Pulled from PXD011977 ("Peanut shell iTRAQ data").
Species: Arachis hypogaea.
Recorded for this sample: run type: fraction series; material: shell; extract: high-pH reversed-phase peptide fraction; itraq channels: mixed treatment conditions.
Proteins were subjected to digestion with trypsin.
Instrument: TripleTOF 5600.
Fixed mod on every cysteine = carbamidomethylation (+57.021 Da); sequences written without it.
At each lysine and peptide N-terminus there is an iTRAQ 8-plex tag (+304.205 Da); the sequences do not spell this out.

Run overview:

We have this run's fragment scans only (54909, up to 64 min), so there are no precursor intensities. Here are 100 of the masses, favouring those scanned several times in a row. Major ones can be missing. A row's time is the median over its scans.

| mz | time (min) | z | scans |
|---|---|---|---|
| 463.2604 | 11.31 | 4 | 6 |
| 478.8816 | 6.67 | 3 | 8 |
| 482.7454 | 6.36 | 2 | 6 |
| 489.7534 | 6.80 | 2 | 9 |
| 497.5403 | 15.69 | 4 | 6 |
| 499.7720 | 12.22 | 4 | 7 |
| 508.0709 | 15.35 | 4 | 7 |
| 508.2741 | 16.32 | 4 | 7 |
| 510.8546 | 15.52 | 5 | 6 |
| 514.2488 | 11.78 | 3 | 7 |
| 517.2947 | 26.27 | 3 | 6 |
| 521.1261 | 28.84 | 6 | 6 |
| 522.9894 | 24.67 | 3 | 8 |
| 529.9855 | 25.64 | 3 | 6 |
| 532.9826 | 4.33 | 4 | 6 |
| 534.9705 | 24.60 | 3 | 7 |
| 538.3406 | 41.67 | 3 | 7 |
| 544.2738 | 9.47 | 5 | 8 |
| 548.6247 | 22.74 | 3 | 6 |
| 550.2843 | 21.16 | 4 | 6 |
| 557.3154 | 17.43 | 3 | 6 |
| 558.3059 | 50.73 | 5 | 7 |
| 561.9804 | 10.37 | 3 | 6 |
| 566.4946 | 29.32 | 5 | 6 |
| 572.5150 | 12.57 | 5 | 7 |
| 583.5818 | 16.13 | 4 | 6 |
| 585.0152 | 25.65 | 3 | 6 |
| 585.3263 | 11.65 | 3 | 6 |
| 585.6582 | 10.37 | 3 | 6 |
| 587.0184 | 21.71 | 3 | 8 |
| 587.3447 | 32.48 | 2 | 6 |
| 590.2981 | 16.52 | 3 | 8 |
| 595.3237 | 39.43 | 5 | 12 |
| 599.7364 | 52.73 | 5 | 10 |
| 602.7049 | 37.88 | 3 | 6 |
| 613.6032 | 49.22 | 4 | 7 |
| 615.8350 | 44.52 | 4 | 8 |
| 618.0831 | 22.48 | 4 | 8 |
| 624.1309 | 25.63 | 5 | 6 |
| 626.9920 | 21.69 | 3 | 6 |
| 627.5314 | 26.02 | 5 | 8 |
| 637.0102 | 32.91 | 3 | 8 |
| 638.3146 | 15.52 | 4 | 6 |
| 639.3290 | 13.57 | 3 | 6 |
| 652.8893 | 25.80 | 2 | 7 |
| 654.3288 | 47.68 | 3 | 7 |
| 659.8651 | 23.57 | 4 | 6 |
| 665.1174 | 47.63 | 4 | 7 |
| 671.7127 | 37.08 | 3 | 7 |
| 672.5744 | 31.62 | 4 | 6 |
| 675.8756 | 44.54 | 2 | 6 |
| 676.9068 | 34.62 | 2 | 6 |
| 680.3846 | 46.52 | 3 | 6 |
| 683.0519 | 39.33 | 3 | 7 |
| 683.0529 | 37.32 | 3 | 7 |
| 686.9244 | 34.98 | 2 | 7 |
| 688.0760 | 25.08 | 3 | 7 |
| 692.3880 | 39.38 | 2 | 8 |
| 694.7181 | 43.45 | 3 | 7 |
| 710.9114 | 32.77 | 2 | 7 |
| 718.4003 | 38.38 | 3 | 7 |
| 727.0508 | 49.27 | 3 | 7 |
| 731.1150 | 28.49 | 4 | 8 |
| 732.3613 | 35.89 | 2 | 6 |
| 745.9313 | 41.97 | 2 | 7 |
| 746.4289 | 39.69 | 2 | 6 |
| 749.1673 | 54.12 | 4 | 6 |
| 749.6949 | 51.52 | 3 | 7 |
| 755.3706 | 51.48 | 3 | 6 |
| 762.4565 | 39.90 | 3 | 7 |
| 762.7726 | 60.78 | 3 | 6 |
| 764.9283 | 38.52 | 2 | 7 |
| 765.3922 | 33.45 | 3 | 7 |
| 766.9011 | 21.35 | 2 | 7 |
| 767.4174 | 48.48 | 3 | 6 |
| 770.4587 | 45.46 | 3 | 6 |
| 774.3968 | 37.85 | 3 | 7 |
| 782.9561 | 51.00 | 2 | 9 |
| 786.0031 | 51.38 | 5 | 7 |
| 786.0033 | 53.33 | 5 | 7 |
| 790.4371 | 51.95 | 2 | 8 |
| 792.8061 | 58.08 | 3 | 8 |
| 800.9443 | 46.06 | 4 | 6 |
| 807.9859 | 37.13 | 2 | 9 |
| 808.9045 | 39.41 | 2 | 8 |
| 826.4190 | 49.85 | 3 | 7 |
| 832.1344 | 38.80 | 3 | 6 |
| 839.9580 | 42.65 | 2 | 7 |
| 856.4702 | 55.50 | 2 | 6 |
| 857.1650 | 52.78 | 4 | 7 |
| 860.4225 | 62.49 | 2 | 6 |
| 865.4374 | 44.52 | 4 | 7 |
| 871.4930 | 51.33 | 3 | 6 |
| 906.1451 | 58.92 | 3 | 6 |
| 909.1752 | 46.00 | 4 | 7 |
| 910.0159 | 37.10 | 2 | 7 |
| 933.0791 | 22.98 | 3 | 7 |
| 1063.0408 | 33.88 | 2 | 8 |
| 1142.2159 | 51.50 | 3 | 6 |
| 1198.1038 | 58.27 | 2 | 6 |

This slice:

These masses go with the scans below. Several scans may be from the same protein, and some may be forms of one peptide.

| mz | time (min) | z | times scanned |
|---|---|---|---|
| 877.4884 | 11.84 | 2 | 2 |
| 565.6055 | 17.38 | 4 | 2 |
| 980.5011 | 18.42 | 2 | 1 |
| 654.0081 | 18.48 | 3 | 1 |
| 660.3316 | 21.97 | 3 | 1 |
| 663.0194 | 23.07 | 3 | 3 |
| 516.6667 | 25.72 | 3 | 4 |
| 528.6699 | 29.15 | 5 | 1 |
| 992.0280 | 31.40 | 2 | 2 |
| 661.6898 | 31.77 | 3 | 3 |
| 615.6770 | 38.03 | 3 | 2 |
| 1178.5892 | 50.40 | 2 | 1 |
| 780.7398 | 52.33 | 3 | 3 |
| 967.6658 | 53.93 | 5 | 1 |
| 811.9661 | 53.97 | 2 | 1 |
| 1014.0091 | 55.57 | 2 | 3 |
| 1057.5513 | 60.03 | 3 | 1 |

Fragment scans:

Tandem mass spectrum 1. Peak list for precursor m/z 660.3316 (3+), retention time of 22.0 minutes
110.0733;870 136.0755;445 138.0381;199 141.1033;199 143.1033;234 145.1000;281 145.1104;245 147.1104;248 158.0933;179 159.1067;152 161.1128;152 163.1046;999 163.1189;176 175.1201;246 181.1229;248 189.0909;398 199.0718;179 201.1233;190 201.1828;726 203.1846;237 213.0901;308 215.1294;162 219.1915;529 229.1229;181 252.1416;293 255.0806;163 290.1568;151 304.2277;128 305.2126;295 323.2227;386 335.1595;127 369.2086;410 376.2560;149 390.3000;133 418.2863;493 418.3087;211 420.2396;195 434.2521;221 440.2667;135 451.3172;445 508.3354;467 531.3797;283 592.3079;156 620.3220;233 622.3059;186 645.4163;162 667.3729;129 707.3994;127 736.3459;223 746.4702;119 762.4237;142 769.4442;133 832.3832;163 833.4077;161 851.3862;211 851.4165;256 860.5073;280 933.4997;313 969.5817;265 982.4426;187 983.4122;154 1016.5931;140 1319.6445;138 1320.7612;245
Likeliest peptide: LLNTGGHMDTEMLSR
Confidence: 75%
From: Agenet domain-containing protein (Ahy_A05g024579, A0A445D6S5), if the peptide is right
Annotated peaks: 110.07: H immonium | 305.21: intact tag | 531.38: b2 | 860.51: b6 | 175.12: y1 | 851.39: y7 | 982.44: y8 | 158.09: y1-NH3 | 645.42: b3 | 390.30: a1 | 746.47: b4

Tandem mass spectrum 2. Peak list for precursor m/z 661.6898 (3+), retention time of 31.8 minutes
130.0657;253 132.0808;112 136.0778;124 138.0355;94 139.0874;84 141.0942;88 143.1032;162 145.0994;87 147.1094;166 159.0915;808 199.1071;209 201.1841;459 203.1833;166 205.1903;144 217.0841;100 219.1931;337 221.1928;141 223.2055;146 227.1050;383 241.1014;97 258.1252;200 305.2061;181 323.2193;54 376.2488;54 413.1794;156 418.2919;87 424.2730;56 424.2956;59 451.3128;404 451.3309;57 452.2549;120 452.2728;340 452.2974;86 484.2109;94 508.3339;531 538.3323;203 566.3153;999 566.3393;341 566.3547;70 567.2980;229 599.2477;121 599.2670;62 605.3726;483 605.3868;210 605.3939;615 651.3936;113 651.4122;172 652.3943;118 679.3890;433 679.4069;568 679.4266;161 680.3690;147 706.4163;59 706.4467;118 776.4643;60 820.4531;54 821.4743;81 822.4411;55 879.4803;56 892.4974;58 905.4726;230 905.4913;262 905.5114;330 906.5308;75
Likeliest peptide: FNIPEWAN(+0.98)TPGK
Confidence: 98%
From: Uncharacterized protein (Ahy_B05g074259, A0A444YYC7)
Annotated peaks: 566.32: b2 | 159.09: W immonium | 605.39: y3 | 679.41: b3 | 508.33: y2 | 451.31: y1 | 452.27: b1 | 905.51: b5 | 199.11: int(TP) | 538.33: a2 | 258.13: int(WA) | 651.41: a3 | 413.18: int(PEW) | 599.25: int(PEWAN(+0.98)) | 706.45: y4 | 821.47: y5 | 776.46: b4 | 892.50: y6

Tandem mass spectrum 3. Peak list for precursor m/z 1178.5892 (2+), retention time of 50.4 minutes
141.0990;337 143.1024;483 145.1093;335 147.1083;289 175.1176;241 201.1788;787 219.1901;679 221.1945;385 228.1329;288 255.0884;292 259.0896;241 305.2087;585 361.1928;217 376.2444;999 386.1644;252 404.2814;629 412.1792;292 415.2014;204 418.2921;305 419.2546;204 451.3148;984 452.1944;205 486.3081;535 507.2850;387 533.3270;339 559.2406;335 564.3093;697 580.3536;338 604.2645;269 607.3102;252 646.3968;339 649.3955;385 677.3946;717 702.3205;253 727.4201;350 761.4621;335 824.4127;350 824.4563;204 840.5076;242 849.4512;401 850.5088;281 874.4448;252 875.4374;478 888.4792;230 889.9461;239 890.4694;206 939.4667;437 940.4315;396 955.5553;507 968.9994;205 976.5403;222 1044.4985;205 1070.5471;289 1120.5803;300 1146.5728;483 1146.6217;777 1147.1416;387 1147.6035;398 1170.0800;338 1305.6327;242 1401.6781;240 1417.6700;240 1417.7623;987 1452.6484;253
Likeliest peptide: AMGIM(+15.99)N(+0.98)SFIN(+0.98)DIFEK
Confidence: 98%
From: Histone H2B (Ahy_A01g003225, A0A445ESG0)
Annotated peaks: 376.24: b1 | 1417.76: y9 | 451.31: y1 | 677.39: b4 | 564.31: b3 | 305.21: intact tag | 955.56: y5 | 939.47: b6 | 507.29: b2 | 649.40: a4 | 824.41: b5 | 727.42: y3 | 580.35: y2 | 1170.08: precursor-NH3 2+ | 1070.55: y6 | 840.51: y4 | 1401.68: b10

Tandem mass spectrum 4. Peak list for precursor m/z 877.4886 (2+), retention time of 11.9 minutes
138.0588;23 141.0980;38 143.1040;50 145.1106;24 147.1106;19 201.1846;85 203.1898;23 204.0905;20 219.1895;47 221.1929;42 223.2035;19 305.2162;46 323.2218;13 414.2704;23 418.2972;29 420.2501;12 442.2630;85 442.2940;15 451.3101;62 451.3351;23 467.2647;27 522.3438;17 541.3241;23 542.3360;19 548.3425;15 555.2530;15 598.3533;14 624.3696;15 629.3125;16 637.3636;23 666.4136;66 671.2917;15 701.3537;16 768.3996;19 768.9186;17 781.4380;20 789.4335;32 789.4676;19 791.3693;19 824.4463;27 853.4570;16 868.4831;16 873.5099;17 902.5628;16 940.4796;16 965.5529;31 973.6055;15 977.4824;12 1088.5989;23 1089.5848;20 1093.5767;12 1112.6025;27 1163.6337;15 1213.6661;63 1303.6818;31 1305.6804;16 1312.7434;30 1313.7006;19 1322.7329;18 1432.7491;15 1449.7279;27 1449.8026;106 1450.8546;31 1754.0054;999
Likeliest peptide: HVTFLADGSAK
Confidence: 90%
From: Glutaredoxin-dependent peroxiredoxin (Ahy_B05g074802, Q06H32)
Annotated peaks: 1754.01: precursor | 442.26: b1 | 666.41: y4 | 1213.67: y9 | 451.31: y1 | 965.55: y7 | 1303.68: b10 | 1312.74: y10 | 1088.60: b7 | 414.27: a1 | 781.44: y5 | 789.47: b4 | 624.37: b3-H2O

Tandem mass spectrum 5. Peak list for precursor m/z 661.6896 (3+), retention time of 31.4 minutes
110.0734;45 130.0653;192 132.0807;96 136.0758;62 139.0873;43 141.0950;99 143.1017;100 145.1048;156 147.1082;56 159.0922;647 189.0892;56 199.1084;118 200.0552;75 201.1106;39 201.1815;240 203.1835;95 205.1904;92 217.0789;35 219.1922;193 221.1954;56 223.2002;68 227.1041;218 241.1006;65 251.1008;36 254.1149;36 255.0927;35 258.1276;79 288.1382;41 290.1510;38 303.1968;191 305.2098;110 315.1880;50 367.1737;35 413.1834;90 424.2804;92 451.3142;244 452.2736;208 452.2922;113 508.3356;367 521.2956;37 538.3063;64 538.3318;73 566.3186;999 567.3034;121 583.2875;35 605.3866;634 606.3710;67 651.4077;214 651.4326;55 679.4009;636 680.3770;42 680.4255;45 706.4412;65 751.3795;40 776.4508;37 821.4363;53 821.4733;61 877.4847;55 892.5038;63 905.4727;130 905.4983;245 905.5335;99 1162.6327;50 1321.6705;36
Same precursor as scan 2 and at about the same time. Shared peaks include scan 2's b4, b5, y1, y2, y3, y4, y5 and y6.
Likeliest peptide: FNIPEWAN(+0.98)TPGK
Confidence: 99%
From: Uncharacterized protein (Ahy_B05g074259, A0A444YYC7)
Annotated peaks: 566.32: b2 | 159.09: W immonium | 679.40: b3 | 605.39: y3 | 508.34: y2 | 905.50: b5 | 451.31: y1 | 651.41: a3 | 452.27: b1 | 303.20: y3 2+ | 305.21: intact tag | 424.28: a1 | 538.33: a2 | 706.44: y4 | 892.50: y6 | 821.47: y5 | 1162.63: b7 | 776.45: b4 | 217.08: int(N(+0.98)T)

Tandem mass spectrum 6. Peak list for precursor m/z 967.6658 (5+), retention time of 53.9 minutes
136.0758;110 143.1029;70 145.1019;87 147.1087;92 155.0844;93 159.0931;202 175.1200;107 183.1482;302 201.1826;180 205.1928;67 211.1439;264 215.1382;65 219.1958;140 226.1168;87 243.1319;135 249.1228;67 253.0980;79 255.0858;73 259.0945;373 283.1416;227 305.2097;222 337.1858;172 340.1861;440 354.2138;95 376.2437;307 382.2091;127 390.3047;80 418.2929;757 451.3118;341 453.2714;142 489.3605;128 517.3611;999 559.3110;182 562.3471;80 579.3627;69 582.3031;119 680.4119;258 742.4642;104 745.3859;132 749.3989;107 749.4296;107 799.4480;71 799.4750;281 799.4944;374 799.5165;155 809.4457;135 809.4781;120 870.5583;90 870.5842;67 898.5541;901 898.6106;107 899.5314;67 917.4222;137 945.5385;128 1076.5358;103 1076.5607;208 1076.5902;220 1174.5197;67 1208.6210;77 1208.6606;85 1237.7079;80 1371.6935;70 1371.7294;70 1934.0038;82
Likeliest peptide: IVPQGVPLEIEFSDENPLECASSSQWM(+15.99)VYGDNIETQK
Confidence: 90%
From: Uncharacterized protein (Ahy_B05g074259, A0A444YYC7)
Annotated peaks: 517.36: b2 | 898.55: b6 | 418.29: b1 | 340.19: int(PLE) | 799.49: b5 | 451.31: y1 | 183.15: int(PL-CO) | 211.14: int(PL) | 680.41: y3 | 305.21: intact tag | 159.09: W immonium | 453.27: y5-NH3 2+ | 243.13: int(LE) | 489.36: a2 | 809.48: y4 | 136.08: Y immonium | 742.46: b4 | 870.56: a6 | 226.12: int(PQ) | 1208.66: y8 | 390.30: a1 | 562.35: y2-NH3 | 1371.69: y9 | 579.36: y2 | 215.14: int(LE-CO)

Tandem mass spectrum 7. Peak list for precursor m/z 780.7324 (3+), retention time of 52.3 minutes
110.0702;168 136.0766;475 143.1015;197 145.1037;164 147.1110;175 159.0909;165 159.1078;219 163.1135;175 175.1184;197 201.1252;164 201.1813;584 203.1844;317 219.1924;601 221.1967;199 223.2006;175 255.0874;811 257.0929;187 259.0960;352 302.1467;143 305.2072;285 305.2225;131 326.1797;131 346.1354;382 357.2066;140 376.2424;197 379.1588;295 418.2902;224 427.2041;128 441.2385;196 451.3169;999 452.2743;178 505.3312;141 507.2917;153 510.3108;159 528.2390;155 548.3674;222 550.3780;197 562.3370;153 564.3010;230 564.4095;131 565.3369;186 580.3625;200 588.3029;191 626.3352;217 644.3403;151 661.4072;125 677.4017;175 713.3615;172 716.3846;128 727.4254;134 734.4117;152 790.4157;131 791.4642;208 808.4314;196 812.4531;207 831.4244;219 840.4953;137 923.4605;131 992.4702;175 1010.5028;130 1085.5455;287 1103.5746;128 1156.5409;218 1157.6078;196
Relative to scan 3, this peptide measures about 15.99 Da lighter. The peaks in common include that scan's b1, b2, b3, b4, y1, y2 and y3. Shifted by that mass: scan 3's b5 to 808.43, b6 to 923.46.
Likeliest peptide: AMGIMN(+0.98)SFIN(+0.98)DIFEK
Confidence: 75%
Alternative assignments: AMGIMN(+0.98)SFINDIFEK at M+1 20%
From: Histone H2B (Ahy_A01g003225, A0A445ESG0)
Annotated peaks (first sequence): 451.32: y1 | 564.30: b3 | 580.36: y2 | 376.24: b1 | 808.43: b5 | 677.40: b4 | 992.47: b7-H2O | 507.29: b2 | 727.43: y3 | 790.42: b5-H2O | 923.46: b6 | 1010.50: b7

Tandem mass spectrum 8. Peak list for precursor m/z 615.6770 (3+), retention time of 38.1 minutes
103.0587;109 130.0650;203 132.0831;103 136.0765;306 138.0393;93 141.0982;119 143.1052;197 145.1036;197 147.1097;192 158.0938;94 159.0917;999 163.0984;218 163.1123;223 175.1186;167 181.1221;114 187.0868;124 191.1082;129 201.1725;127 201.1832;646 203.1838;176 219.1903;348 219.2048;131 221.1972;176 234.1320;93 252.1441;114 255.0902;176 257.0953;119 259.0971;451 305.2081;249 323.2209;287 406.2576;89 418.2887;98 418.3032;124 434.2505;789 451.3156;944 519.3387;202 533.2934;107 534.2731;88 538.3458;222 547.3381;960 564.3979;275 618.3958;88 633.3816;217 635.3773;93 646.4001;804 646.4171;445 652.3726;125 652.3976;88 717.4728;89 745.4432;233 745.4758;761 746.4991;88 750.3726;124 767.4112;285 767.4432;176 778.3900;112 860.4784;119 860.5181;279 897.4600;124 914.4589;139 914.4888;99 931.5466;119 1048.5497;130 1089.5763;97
Likeliest peptide: EIVVWFDNSK
Confidence: 99%
From: Rieske domain-containing protein (Ahy_A03g016971, A0A445E4W2)
Annotated peaks: 159.09: W immonium | 547.34: b2 | 451.32: y1 | 646.40: b3 | 434.25: b1 | 745.48: b4 | 767.41: y4 | 305.21: intact tag | 538.35: y2 | 519.34: a2 | 897.46: y5-NH3 | 931.55: b5 | 914.49: y5 | 635.38: y3-NH3 | 717.47: a4 | 406.26: a1 | 652.40: y3

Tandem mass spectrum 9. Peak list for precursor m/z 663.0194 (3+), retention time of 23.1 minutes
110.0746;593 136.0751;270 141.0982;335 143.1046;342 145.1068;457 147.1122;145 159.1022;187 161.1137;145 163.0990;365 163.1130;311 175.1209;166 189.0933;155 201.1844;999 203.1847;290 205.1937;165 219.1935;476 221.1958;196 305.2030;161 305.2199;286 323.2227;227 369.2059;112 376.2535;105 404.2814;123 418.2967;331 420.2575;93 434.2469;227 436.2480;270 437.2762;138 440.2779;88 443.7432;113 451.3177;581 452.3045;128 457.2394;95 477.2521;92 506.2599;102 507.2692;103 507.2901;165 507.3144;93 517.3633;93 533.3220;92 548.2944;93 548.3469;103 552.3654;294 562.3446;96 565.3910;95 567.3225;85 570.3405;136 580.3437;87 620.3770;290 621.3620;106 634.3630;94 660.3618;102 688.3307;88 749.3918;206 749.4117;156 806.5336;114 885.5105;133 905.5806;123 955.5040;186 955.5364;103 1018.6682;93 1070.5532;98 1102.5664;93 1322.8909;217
Likeliest peptide: MALEHSEWFTK
Confidence: 99%
From: Protein CROWDED NUCLEI (Ahy_B01g053193, A0A445ARD3)
Annotated peaks: 451.32: y1 | 552.37: y2 | 620.38: b3 | 436.25: b1 | 434.25: y4-H2O 2+ | 955.50: b6-H2O | 507.29: b2 | 749.41: b4 | 885.51: y4 | 443.74: b5 2+ | 1102.57: b7

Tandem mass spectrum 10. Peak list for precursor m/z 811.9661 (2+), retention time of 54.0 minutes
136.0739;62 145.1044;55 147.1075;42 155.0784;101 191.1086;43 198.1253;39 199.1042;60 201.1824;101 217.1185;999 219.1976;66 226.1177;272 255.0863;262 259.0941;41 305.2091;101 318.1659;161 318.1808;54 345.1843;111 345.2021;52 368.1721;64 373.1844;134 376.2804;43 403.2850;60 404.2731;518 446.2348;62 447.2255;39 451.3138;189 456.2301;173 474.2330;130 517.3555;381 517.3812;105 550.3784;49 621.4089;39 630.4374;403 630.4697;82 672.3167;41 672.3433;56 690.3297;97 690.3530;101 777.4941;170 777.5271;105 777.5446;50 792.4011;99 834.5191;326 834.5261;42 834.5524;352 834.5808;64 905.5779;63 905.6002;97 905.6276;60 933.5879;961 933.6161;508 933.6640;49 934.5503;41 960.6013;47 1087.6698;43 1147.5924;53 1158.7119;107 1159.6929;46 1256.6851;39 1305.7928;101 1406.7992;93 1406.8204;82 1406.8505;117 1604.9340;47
Likeliest peptide: VIIFGVPGAFTPT
Confidence: 99%
From: Glutaredoxin-dependent peroxiredoxin (Ahy_B05g074802, Q06H32)
Annotated peaks: 217.12: y2 | 404.27: b1 | 933.62: b6 | 630.44: b3 | 517.36: b2 | 226.12: int(PGA) | 318.17: y3 | 373.18: int(PGAF) | 474.23: int(PGAFT) | 1158.71: b9 | 777.53: b4 | 305.21: intact tag | 690.35: y7 | 1305.79: b10 | 1406.82: b11 | 199.10: y2-H2O | 672.34: y7-H2O | 318.18: int(IFG) | 376.28: a1 | 1087.67: b8 | 834.53: b5 | 447.23: y4-H2O

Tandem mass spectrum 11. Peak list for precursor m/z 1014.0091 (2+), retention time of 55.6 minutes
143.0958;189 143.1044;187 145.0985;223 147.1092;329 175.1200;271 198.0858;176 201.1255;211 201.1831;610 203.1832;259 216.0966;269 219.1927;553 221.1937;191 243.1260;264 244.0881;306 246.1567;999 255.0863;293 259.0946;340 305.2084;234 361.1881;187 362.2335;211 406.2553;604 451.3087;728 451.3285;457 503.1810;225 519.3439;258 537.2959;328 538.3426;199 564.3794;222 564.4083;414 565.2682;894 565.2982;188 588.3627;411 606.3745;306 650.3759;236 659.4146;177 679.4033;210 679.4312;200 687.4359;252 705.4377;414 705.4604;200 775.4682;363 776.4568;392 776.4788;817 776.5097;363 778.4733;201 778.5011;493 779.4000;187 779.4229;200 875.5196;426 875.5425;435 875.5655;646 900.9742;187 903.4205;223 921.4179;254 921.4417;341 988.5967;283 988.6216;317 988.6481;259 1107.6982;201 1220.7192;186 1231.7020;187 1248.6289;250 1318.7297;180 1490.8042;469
Likeliest peptide: TMLEIVN(+0.98)QLDGFDAR
Confidence: 95%
From: AAA+ ATPase domain-containing protein (Ahy_B02g057759, A0A445ACR5)
Annotated peaks: 246.16: y2 | 565.27: y5 | 406.26: b1 | 921.44: y8 | 537.30: b2 | 175.12: y1 | 1248.63: y11 | 650.38: b3 | 903.42: y8-H2O | 779.42: b4 | 361.19: y3

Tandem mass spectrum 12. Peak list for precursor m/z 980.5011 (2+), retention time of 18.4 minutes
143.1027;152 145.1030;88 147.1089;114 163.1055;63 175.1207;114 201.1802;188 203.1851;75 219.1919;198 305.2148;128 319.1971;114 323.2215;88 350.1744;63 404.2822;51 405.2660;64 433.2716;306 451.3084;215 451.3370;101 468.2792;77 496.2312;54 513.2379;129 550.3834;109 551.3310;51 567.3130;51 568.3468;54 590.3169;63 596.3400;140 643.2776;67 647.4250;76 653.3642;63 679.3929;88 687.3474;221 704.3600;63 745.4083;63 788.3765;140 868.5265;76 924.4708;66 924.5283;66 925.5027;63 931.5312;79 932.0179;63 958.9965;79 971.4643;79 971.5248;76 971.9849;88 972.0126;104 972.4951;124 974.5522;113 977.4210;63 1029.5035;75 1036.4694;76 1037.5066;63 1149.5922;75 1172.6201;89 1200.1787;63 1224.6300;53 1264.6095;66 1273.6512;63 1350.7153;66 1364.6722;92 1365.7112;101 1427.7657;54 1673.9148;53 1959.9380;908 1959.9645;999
Likeliest peptide: QYTNITFTPTQADR
Confidence: 90%
From: Rieske domain-containing protein (Ahy_A03g016971, A0A445E4W2)
Annotated peaks: 433.27: b1 | 687.35: y6 | 596.34: b2 | 788.38: y7 | 305.21: intact tag | 972.50: precursor-NH3 2+ iso1 | 175.12: y1 | 1364.67: y12 | 1172.62: b7 | 971.98: precursor-NH3 2+ | 1149.59: y10 | 1273.65: b8 | 568.35: a2

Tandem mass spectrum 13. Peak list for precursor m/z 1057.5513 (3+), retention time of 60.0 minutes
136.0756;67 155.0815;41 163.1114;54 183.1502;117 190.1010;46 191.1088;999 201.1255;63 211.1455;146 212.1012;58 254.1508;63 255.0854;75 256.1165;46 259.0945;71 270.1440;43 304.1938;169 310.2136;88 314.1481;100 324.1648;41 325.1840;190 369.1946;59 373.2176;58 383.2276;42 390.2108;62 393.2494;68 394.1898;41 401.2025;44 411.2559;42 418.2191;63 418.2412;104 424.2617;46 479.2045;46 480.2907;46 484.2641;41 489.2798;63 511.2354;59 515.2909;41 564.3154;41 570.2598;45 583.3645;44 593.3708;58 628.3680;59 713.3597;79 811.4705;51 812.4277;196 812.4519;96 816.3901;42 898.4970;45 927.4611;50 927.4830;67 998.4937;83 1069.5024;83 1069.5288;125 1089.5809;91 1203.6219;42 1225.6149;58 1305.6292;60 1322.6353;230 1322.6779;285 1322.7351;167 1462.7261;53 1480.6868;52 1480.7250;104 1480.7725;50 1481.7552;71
Likeliest peptide: unidentified

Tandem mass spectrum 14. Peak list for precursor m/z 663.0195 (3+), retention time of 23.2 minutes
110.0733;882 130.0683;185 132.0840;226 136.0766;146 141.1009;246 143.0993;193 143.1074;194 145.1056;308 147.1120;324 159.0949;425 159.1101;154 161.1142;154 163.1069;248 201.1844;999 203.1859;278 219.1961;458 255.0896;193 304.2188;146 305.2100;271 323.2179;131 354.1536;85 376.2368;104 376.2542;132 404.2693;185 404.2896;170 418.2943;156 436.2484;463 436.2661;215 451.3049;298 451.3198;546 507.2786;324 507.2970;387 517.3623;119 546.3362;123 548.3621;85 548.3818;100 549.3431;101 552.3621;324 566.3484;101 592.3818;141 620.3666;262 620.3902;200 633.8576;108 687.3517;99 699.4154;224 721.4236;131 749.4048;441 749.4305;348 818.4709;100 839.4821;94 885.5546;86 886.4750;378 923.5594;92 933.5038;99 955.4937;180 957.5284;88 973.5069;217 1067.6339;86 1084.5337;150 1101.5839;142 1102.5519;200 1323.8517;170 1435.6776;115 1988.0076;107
The same precursor as scan 9 and at about the same time. Recurring here: that scan's b1, b2, b3, b4, b7, y1 and y2.
Likeliest peptide: MALEHSEWFTK
Confidence: 99%
From: Protein CROWDED NUCLEI (Ahy_B01g053193, A0A445ARD3)
Annotated peaks: 110.07: H immonium | 451.32: y1 | 436.25: b1 | 749.40: b4 | 507.30: b2 | 886.48: b5 | 552.36: y2 | 305.21: intact tag | 620.37: b3 | 973.51: b6 | 1102.55: b7 | 955.49: b6-H2O | 1084.53: b7-H2O | 1101.58: y6 | 592.38: a3 | 721.42: a4 | 1435.68: b9

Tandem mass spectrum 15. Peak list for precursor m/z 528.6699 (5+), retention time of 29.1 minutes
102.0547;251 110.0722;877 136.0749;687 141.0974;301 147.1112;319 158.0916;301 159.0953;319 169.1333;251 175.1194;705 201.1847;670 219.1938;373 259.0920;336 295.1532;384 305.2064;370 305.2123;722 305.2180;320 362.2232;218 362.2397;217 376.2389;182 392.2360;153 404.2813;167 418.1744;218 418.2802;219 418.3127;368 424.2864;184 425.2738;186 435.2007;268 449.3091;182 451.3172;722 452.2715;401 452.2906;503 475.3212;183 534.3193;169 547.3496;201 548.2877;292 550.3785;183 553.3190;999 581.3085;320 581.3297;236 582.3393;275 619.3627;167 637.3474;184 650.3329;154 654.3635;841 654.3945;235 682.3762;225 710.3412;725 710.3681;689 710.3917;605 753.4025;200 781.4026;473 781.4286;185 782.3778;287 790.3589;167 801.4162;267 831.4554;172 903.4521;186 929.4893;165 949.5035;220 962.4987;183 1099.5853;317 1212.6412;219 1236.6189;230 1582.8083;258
Likeliest peptide: LEAEIYDHQHHMGLLIMER
Confidence: 90%
From: Protein CROWDED NUCLEI (Ahy_B01g053193, A0A445ARD3)
Annotated peaks: 110.07: H immonium | 305.21: intact tag | 175.12: y1 | 136.07: Y immonium | 1099.59: y9 | 158.09: y1-NH3 | 548.29: y4 | 435.20: y3 | 102.05: E immonium | 1236.62: y10 | 418.17: y3-NH3 | 547.35: b2 | 962.50: y8

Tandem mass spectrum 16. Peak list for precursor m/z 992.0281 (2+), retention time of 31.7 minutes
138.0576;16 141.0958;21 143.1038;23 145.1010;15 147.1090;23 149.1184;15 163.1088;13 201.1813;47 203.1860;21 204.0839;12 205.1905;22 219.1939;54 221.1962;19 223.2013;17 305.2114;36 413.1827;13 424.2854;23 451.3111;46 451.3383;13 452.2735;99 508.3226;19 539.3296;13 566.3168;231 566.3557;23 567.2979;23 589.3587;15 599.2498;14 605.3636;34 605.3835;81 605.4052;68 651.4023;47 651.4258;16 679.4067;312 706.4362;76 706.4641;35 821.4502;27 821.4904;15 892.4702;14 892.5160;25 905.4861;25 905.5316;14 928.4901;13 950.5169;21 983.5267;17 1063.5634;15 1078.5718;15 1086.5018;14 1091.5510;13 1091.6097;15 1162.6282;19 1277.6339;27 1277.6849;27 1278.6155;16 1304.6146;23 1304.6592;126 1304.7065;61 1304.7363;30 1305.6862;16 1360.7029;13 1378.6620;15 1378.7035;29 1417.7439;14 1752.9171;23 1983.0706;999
Same neutral mass as scan 5, at another charge and at about the same time. Recurring here: scan 5's b2, b3, b5, b7, y1, y3, y4 and y6.
Likeliest peptide: FNIPEWAN(+0.98)TPGK
Confidence: 99%
From: Uncharacterized protein (Ahy_B05g074259, A0A444YYC7)
Annotated peaks: 679.41: b3 | 566.32: b2 | 1304.66: y9 | 452.27: b1 | 605.38: y3 | 706.44: y4 | 651.40: a3 | 451.31: y1 | 305.21: intact tag | 1378.70: b9 | 821.45: y5 | 1277.63: b8 | 892.52: y6 | 905.49: b5 | 424.29: a1 | 1162.63: b7 | 983.53: precursor-NH3 2+ | 1078.57: y7 | 1417.74: y10 | 1091.55: b6 | 1360.70: b9-H2O

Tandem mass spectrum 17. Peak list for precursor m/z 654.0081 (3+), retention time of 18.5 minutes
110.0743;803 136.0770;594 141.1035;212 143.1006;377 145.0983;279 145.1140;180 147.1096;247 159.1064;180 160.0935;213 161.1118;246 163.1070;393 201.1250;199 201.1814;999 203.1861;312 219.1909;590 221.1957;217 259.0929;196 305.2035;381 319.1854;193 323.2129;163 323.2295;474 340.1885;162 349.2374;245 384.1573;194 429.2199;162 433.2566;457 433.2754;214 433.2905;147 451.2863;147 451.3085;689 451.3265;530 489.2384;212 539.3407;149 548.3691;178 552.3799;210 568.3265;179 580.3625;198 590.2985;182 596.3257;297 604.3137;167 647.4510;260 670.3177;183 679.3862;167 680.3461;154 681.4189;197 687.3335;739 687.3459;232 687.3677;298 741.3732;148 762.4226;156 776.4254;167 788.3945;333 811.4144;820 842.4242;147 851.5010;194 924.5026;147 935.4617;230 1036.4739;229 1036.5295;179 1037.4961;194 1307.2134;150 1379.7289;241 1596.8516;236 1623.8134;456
Same neutral mass as scan 12, in a different charge state and at about the same time. Shared peaks include that scan's b1, b2, y6 and y7.
Likeliest peptide: QYTNITFTPTQADR
Confidence: 90%
From: Rieske domain-containing protein (Ahy_A03g016971, A0A445E4W2)
Annotated peaks: 811.41: b4 | 136.08: Y immonium | 788.39: y7 | 596.33: b2 | 687.35: y6 | 935.46: y8 | 433.28: b1 | 489.24: y4 | 670.32: y6-NH3 | 590.30: y5 | 680.35: b3-NH3 | 924.50: b5

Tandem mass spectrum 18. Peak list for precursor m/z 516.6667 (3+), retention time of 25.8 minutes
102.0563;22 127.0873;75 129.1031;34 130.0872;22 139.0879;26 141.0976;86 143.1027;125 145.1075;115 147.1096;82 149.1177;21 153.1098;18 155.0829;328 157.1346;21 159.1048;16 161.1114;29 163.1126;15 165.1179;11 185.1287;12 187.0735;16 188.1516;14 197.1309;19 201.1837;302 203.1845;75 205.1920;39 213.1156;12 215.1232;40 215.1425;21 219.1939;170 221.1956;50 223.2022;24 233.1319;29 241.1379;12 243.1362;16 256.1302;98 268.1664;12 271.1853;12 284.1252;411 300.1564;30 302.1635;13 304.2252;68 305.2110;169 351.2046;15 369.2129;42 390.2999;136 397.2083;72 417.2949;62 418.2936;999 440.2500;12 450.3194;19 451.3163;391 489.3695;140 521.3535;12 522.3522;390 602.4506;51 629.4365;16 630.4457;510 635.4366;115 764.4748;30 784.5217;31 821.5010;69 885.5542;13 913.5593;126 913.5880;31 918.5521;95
Likeliest peptide: LVLPGELAK
Confidence: 99%
From: Histone H2B (Ahy_A01g003225, A0A445ESG0)
Annotated peaks: 418.29: b1 | 630.45: b3 | 284.13: int(PGE) | 451.32: y1 | 522.35: y2 | 305.21: intact tag | 489.37: a2 | 390.30: a1 | 913.56: b6 | 635.44: y3 | 918.55: y6 | 397.21: int(LPGE) | 821.50: y5 | 602.45: a3 | 784.52: b5 | 764.47: y4 | 300.16: int(GEL) | 157.13: int(LA-CO) | 185.13: int(LA) | 268.17: int(LPG)

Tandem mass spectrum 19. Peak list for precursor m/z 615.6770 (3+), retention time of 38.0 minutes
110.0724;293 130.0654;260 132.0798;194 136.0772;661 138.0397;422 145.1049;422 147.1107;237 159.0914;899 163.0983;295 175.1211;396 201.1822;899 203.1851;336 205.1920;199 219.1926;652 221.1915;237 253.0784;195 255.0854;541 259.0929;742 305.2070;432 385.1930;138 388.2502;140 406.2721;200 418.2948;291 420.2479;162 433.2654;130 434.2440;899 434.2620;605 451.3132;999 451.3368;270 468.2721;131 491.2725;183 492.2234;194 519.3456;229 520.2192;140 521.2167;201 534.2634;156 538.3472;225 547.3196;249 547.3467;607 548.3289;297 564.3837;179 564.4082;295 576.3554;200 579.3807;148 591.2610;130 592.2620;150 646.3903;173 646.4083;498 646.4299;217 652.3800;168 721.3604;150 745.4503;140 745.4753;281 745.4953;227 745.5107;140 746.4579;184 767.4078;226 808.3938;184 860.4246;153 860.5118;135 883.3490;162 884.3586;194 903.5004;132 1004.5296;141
Same precursor as scan 8 and at about the same time. Shared peaks include scan 8's b1, b2, b3, b4, y1, y2 and y4.
Likeliest peptide: EIVVWFDNSK
Confidence: 99%
From: Rieske domain-containing protein (Ahy_A03g016971, A0A445E4W2)
Annotated peaks: 451.31: y1 | 159.09: W immonium | 547.35: b2 | 434.26: b1 | 646.41: b3 | 745.48: b4 | 519.35: a2 | 767.41: y4 | 538.35: y2

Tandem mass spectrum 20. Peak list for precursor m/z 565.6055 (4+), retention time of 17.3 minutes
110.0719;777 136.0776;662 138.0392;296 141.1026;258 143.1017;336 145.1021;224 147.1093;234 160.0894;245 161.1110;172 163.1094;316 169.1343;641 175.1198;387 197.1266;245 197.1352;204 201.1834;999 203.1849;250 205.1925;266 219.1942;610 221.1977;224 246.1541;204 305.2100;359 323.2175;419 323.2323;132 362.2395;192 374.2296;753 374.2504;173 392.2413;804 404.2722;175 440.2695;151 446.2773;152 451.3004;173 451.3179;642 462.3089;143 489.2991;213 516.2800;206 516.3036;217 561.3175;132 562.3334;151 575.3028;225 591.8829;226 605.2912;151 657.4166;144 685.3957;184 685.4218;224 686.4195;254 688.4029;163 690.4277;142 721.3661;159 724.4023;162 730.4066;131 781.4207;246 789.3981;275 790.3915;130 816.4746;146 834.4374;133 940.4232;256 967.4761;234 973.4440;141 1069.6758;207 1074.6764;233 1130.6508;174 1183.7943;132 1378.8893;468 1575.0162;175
Likeliest peptide: SPPVPVPVIADKK
Confidence: 99%
From: a variant or close relative of Agenet domain-containing protein (Ahy_A05g024579, A0A445D6S5)
Annotated peaks: 392.24: b1 | 451.32: y1 | 1378.89: y7 | 305.21: intact tag | 591.88: y5 2+ | 685.42: b4 | 489.30: b2 | 1069.68: y4 | 1575.02: y9

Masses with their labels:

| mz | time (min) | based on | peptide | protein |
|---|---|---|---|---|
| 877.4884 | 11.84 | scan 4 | HVTFLADGSAK | Glutaredoxin-dependent peroxiredoxin (Q06H32) |
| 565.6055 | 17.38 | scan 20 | SPPVPVPVIADKK | a variant or close relative of Agenet domain-containing protein (A0A445D6S5) |
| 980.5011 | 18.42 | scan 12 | QYTNITFTPTQADR | Rieske domain-containing protein (A0A445E4W2) |
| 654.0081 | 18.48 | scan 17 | QYTNITFTPTQADR | Rieske domain-containing protein (A0A445E4W2) |
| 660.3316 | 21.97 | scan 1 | LLNTGGHMDTEMLSR (uncertain) | Agenet domain-containing protein (A0A445D6S5), if the peptide is right |
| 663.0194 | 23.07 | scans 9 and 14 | MALEHSEWFTK | Protein CROWDED NUCLEI (A0A445ARD3) |
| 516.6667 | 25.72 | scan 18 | LVLPGELAK | Histone H2B (A0A445ESG0) |
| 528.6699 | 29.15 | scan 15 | LEAEIYDHQHHMGLLIMER | Protein CROWDED NUCLEI (A0A445ARD3) |
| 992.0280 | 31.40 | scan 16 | FNIPEWAN(+0.98)TPGK | Uncharacterized protein (A0A444YYC7) |
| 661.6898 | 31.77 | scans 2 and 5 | FNIPEWAN(+0.98)TPGK | Uncharacterized protein (A0A444YYC7) |
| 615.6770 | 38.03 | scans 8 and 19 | EIVVWFDNSK | Rieske domain-containing protein (A0A445E4W2) |
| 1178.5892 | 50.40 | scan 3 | AMGIM(+15.99)N(+0.98)SFIN(+0.98)DIFEK | Histone H2B (A0A445ESG0) |
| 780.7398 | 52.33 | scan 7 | AMGIMN(+0.98)SFIN(+0.98)DIFEK (uncertain) | Histone H2B (A0A445ESG0) |
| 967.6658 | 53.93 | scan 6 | IVPQGVPLEIEFSDENPLECASSSQWM(+15.99)VYGDNIETQK | Uncharacterized protein (A0A444YYC7) |
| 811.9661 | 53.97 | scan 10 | VIIFGVPGAFTPT | Glutaredoxin-dependent peroxiredoxin (Q06H32) |
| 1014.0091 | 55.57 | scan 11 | TMLEIVN(+0.98)QLDGFDAR | AAA+ ATPase domain-containing protein (A0A445ACR5) |
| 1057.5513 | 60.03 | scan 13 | unknown | - |

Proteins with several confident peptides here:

- Scans 2, 5, 6 and 16: 2 peptides of Uncharacterized protein (Ahy_B05g074259, A0A444YYC7). These scans cover residues 91-139 of its 231 residues.
- Scans 3, 7 and 18: 2 peptides of Histone H2B (Ahy_A01g003225, A0A445ESG0). These scans cover residues 79-93 and 121-129 of its 344 residues.
- Scans 4 and 10: 2 peptides of Glutaredoxin-dependent peroxiredoxin (Ahy_B05g074802, Q06H32). These scans cover residues 38-50 and 97-107 of its 162 residues.
- Scans 8, 12, 17 and 19: 2 peptides of Rieske domain-containing protein (Ahy_A03g016971, A0A445E4W2). These scans cover residues 118-127 and 407-420 of its 541 residues.
- Scans 9, 14 and 15: 2 peptides of Protein CROWDED NUCLEI (Ahy_B01g053193, A0A445ARD3). These scans cover residues 66-84 and 596-606 of its 1037 residues.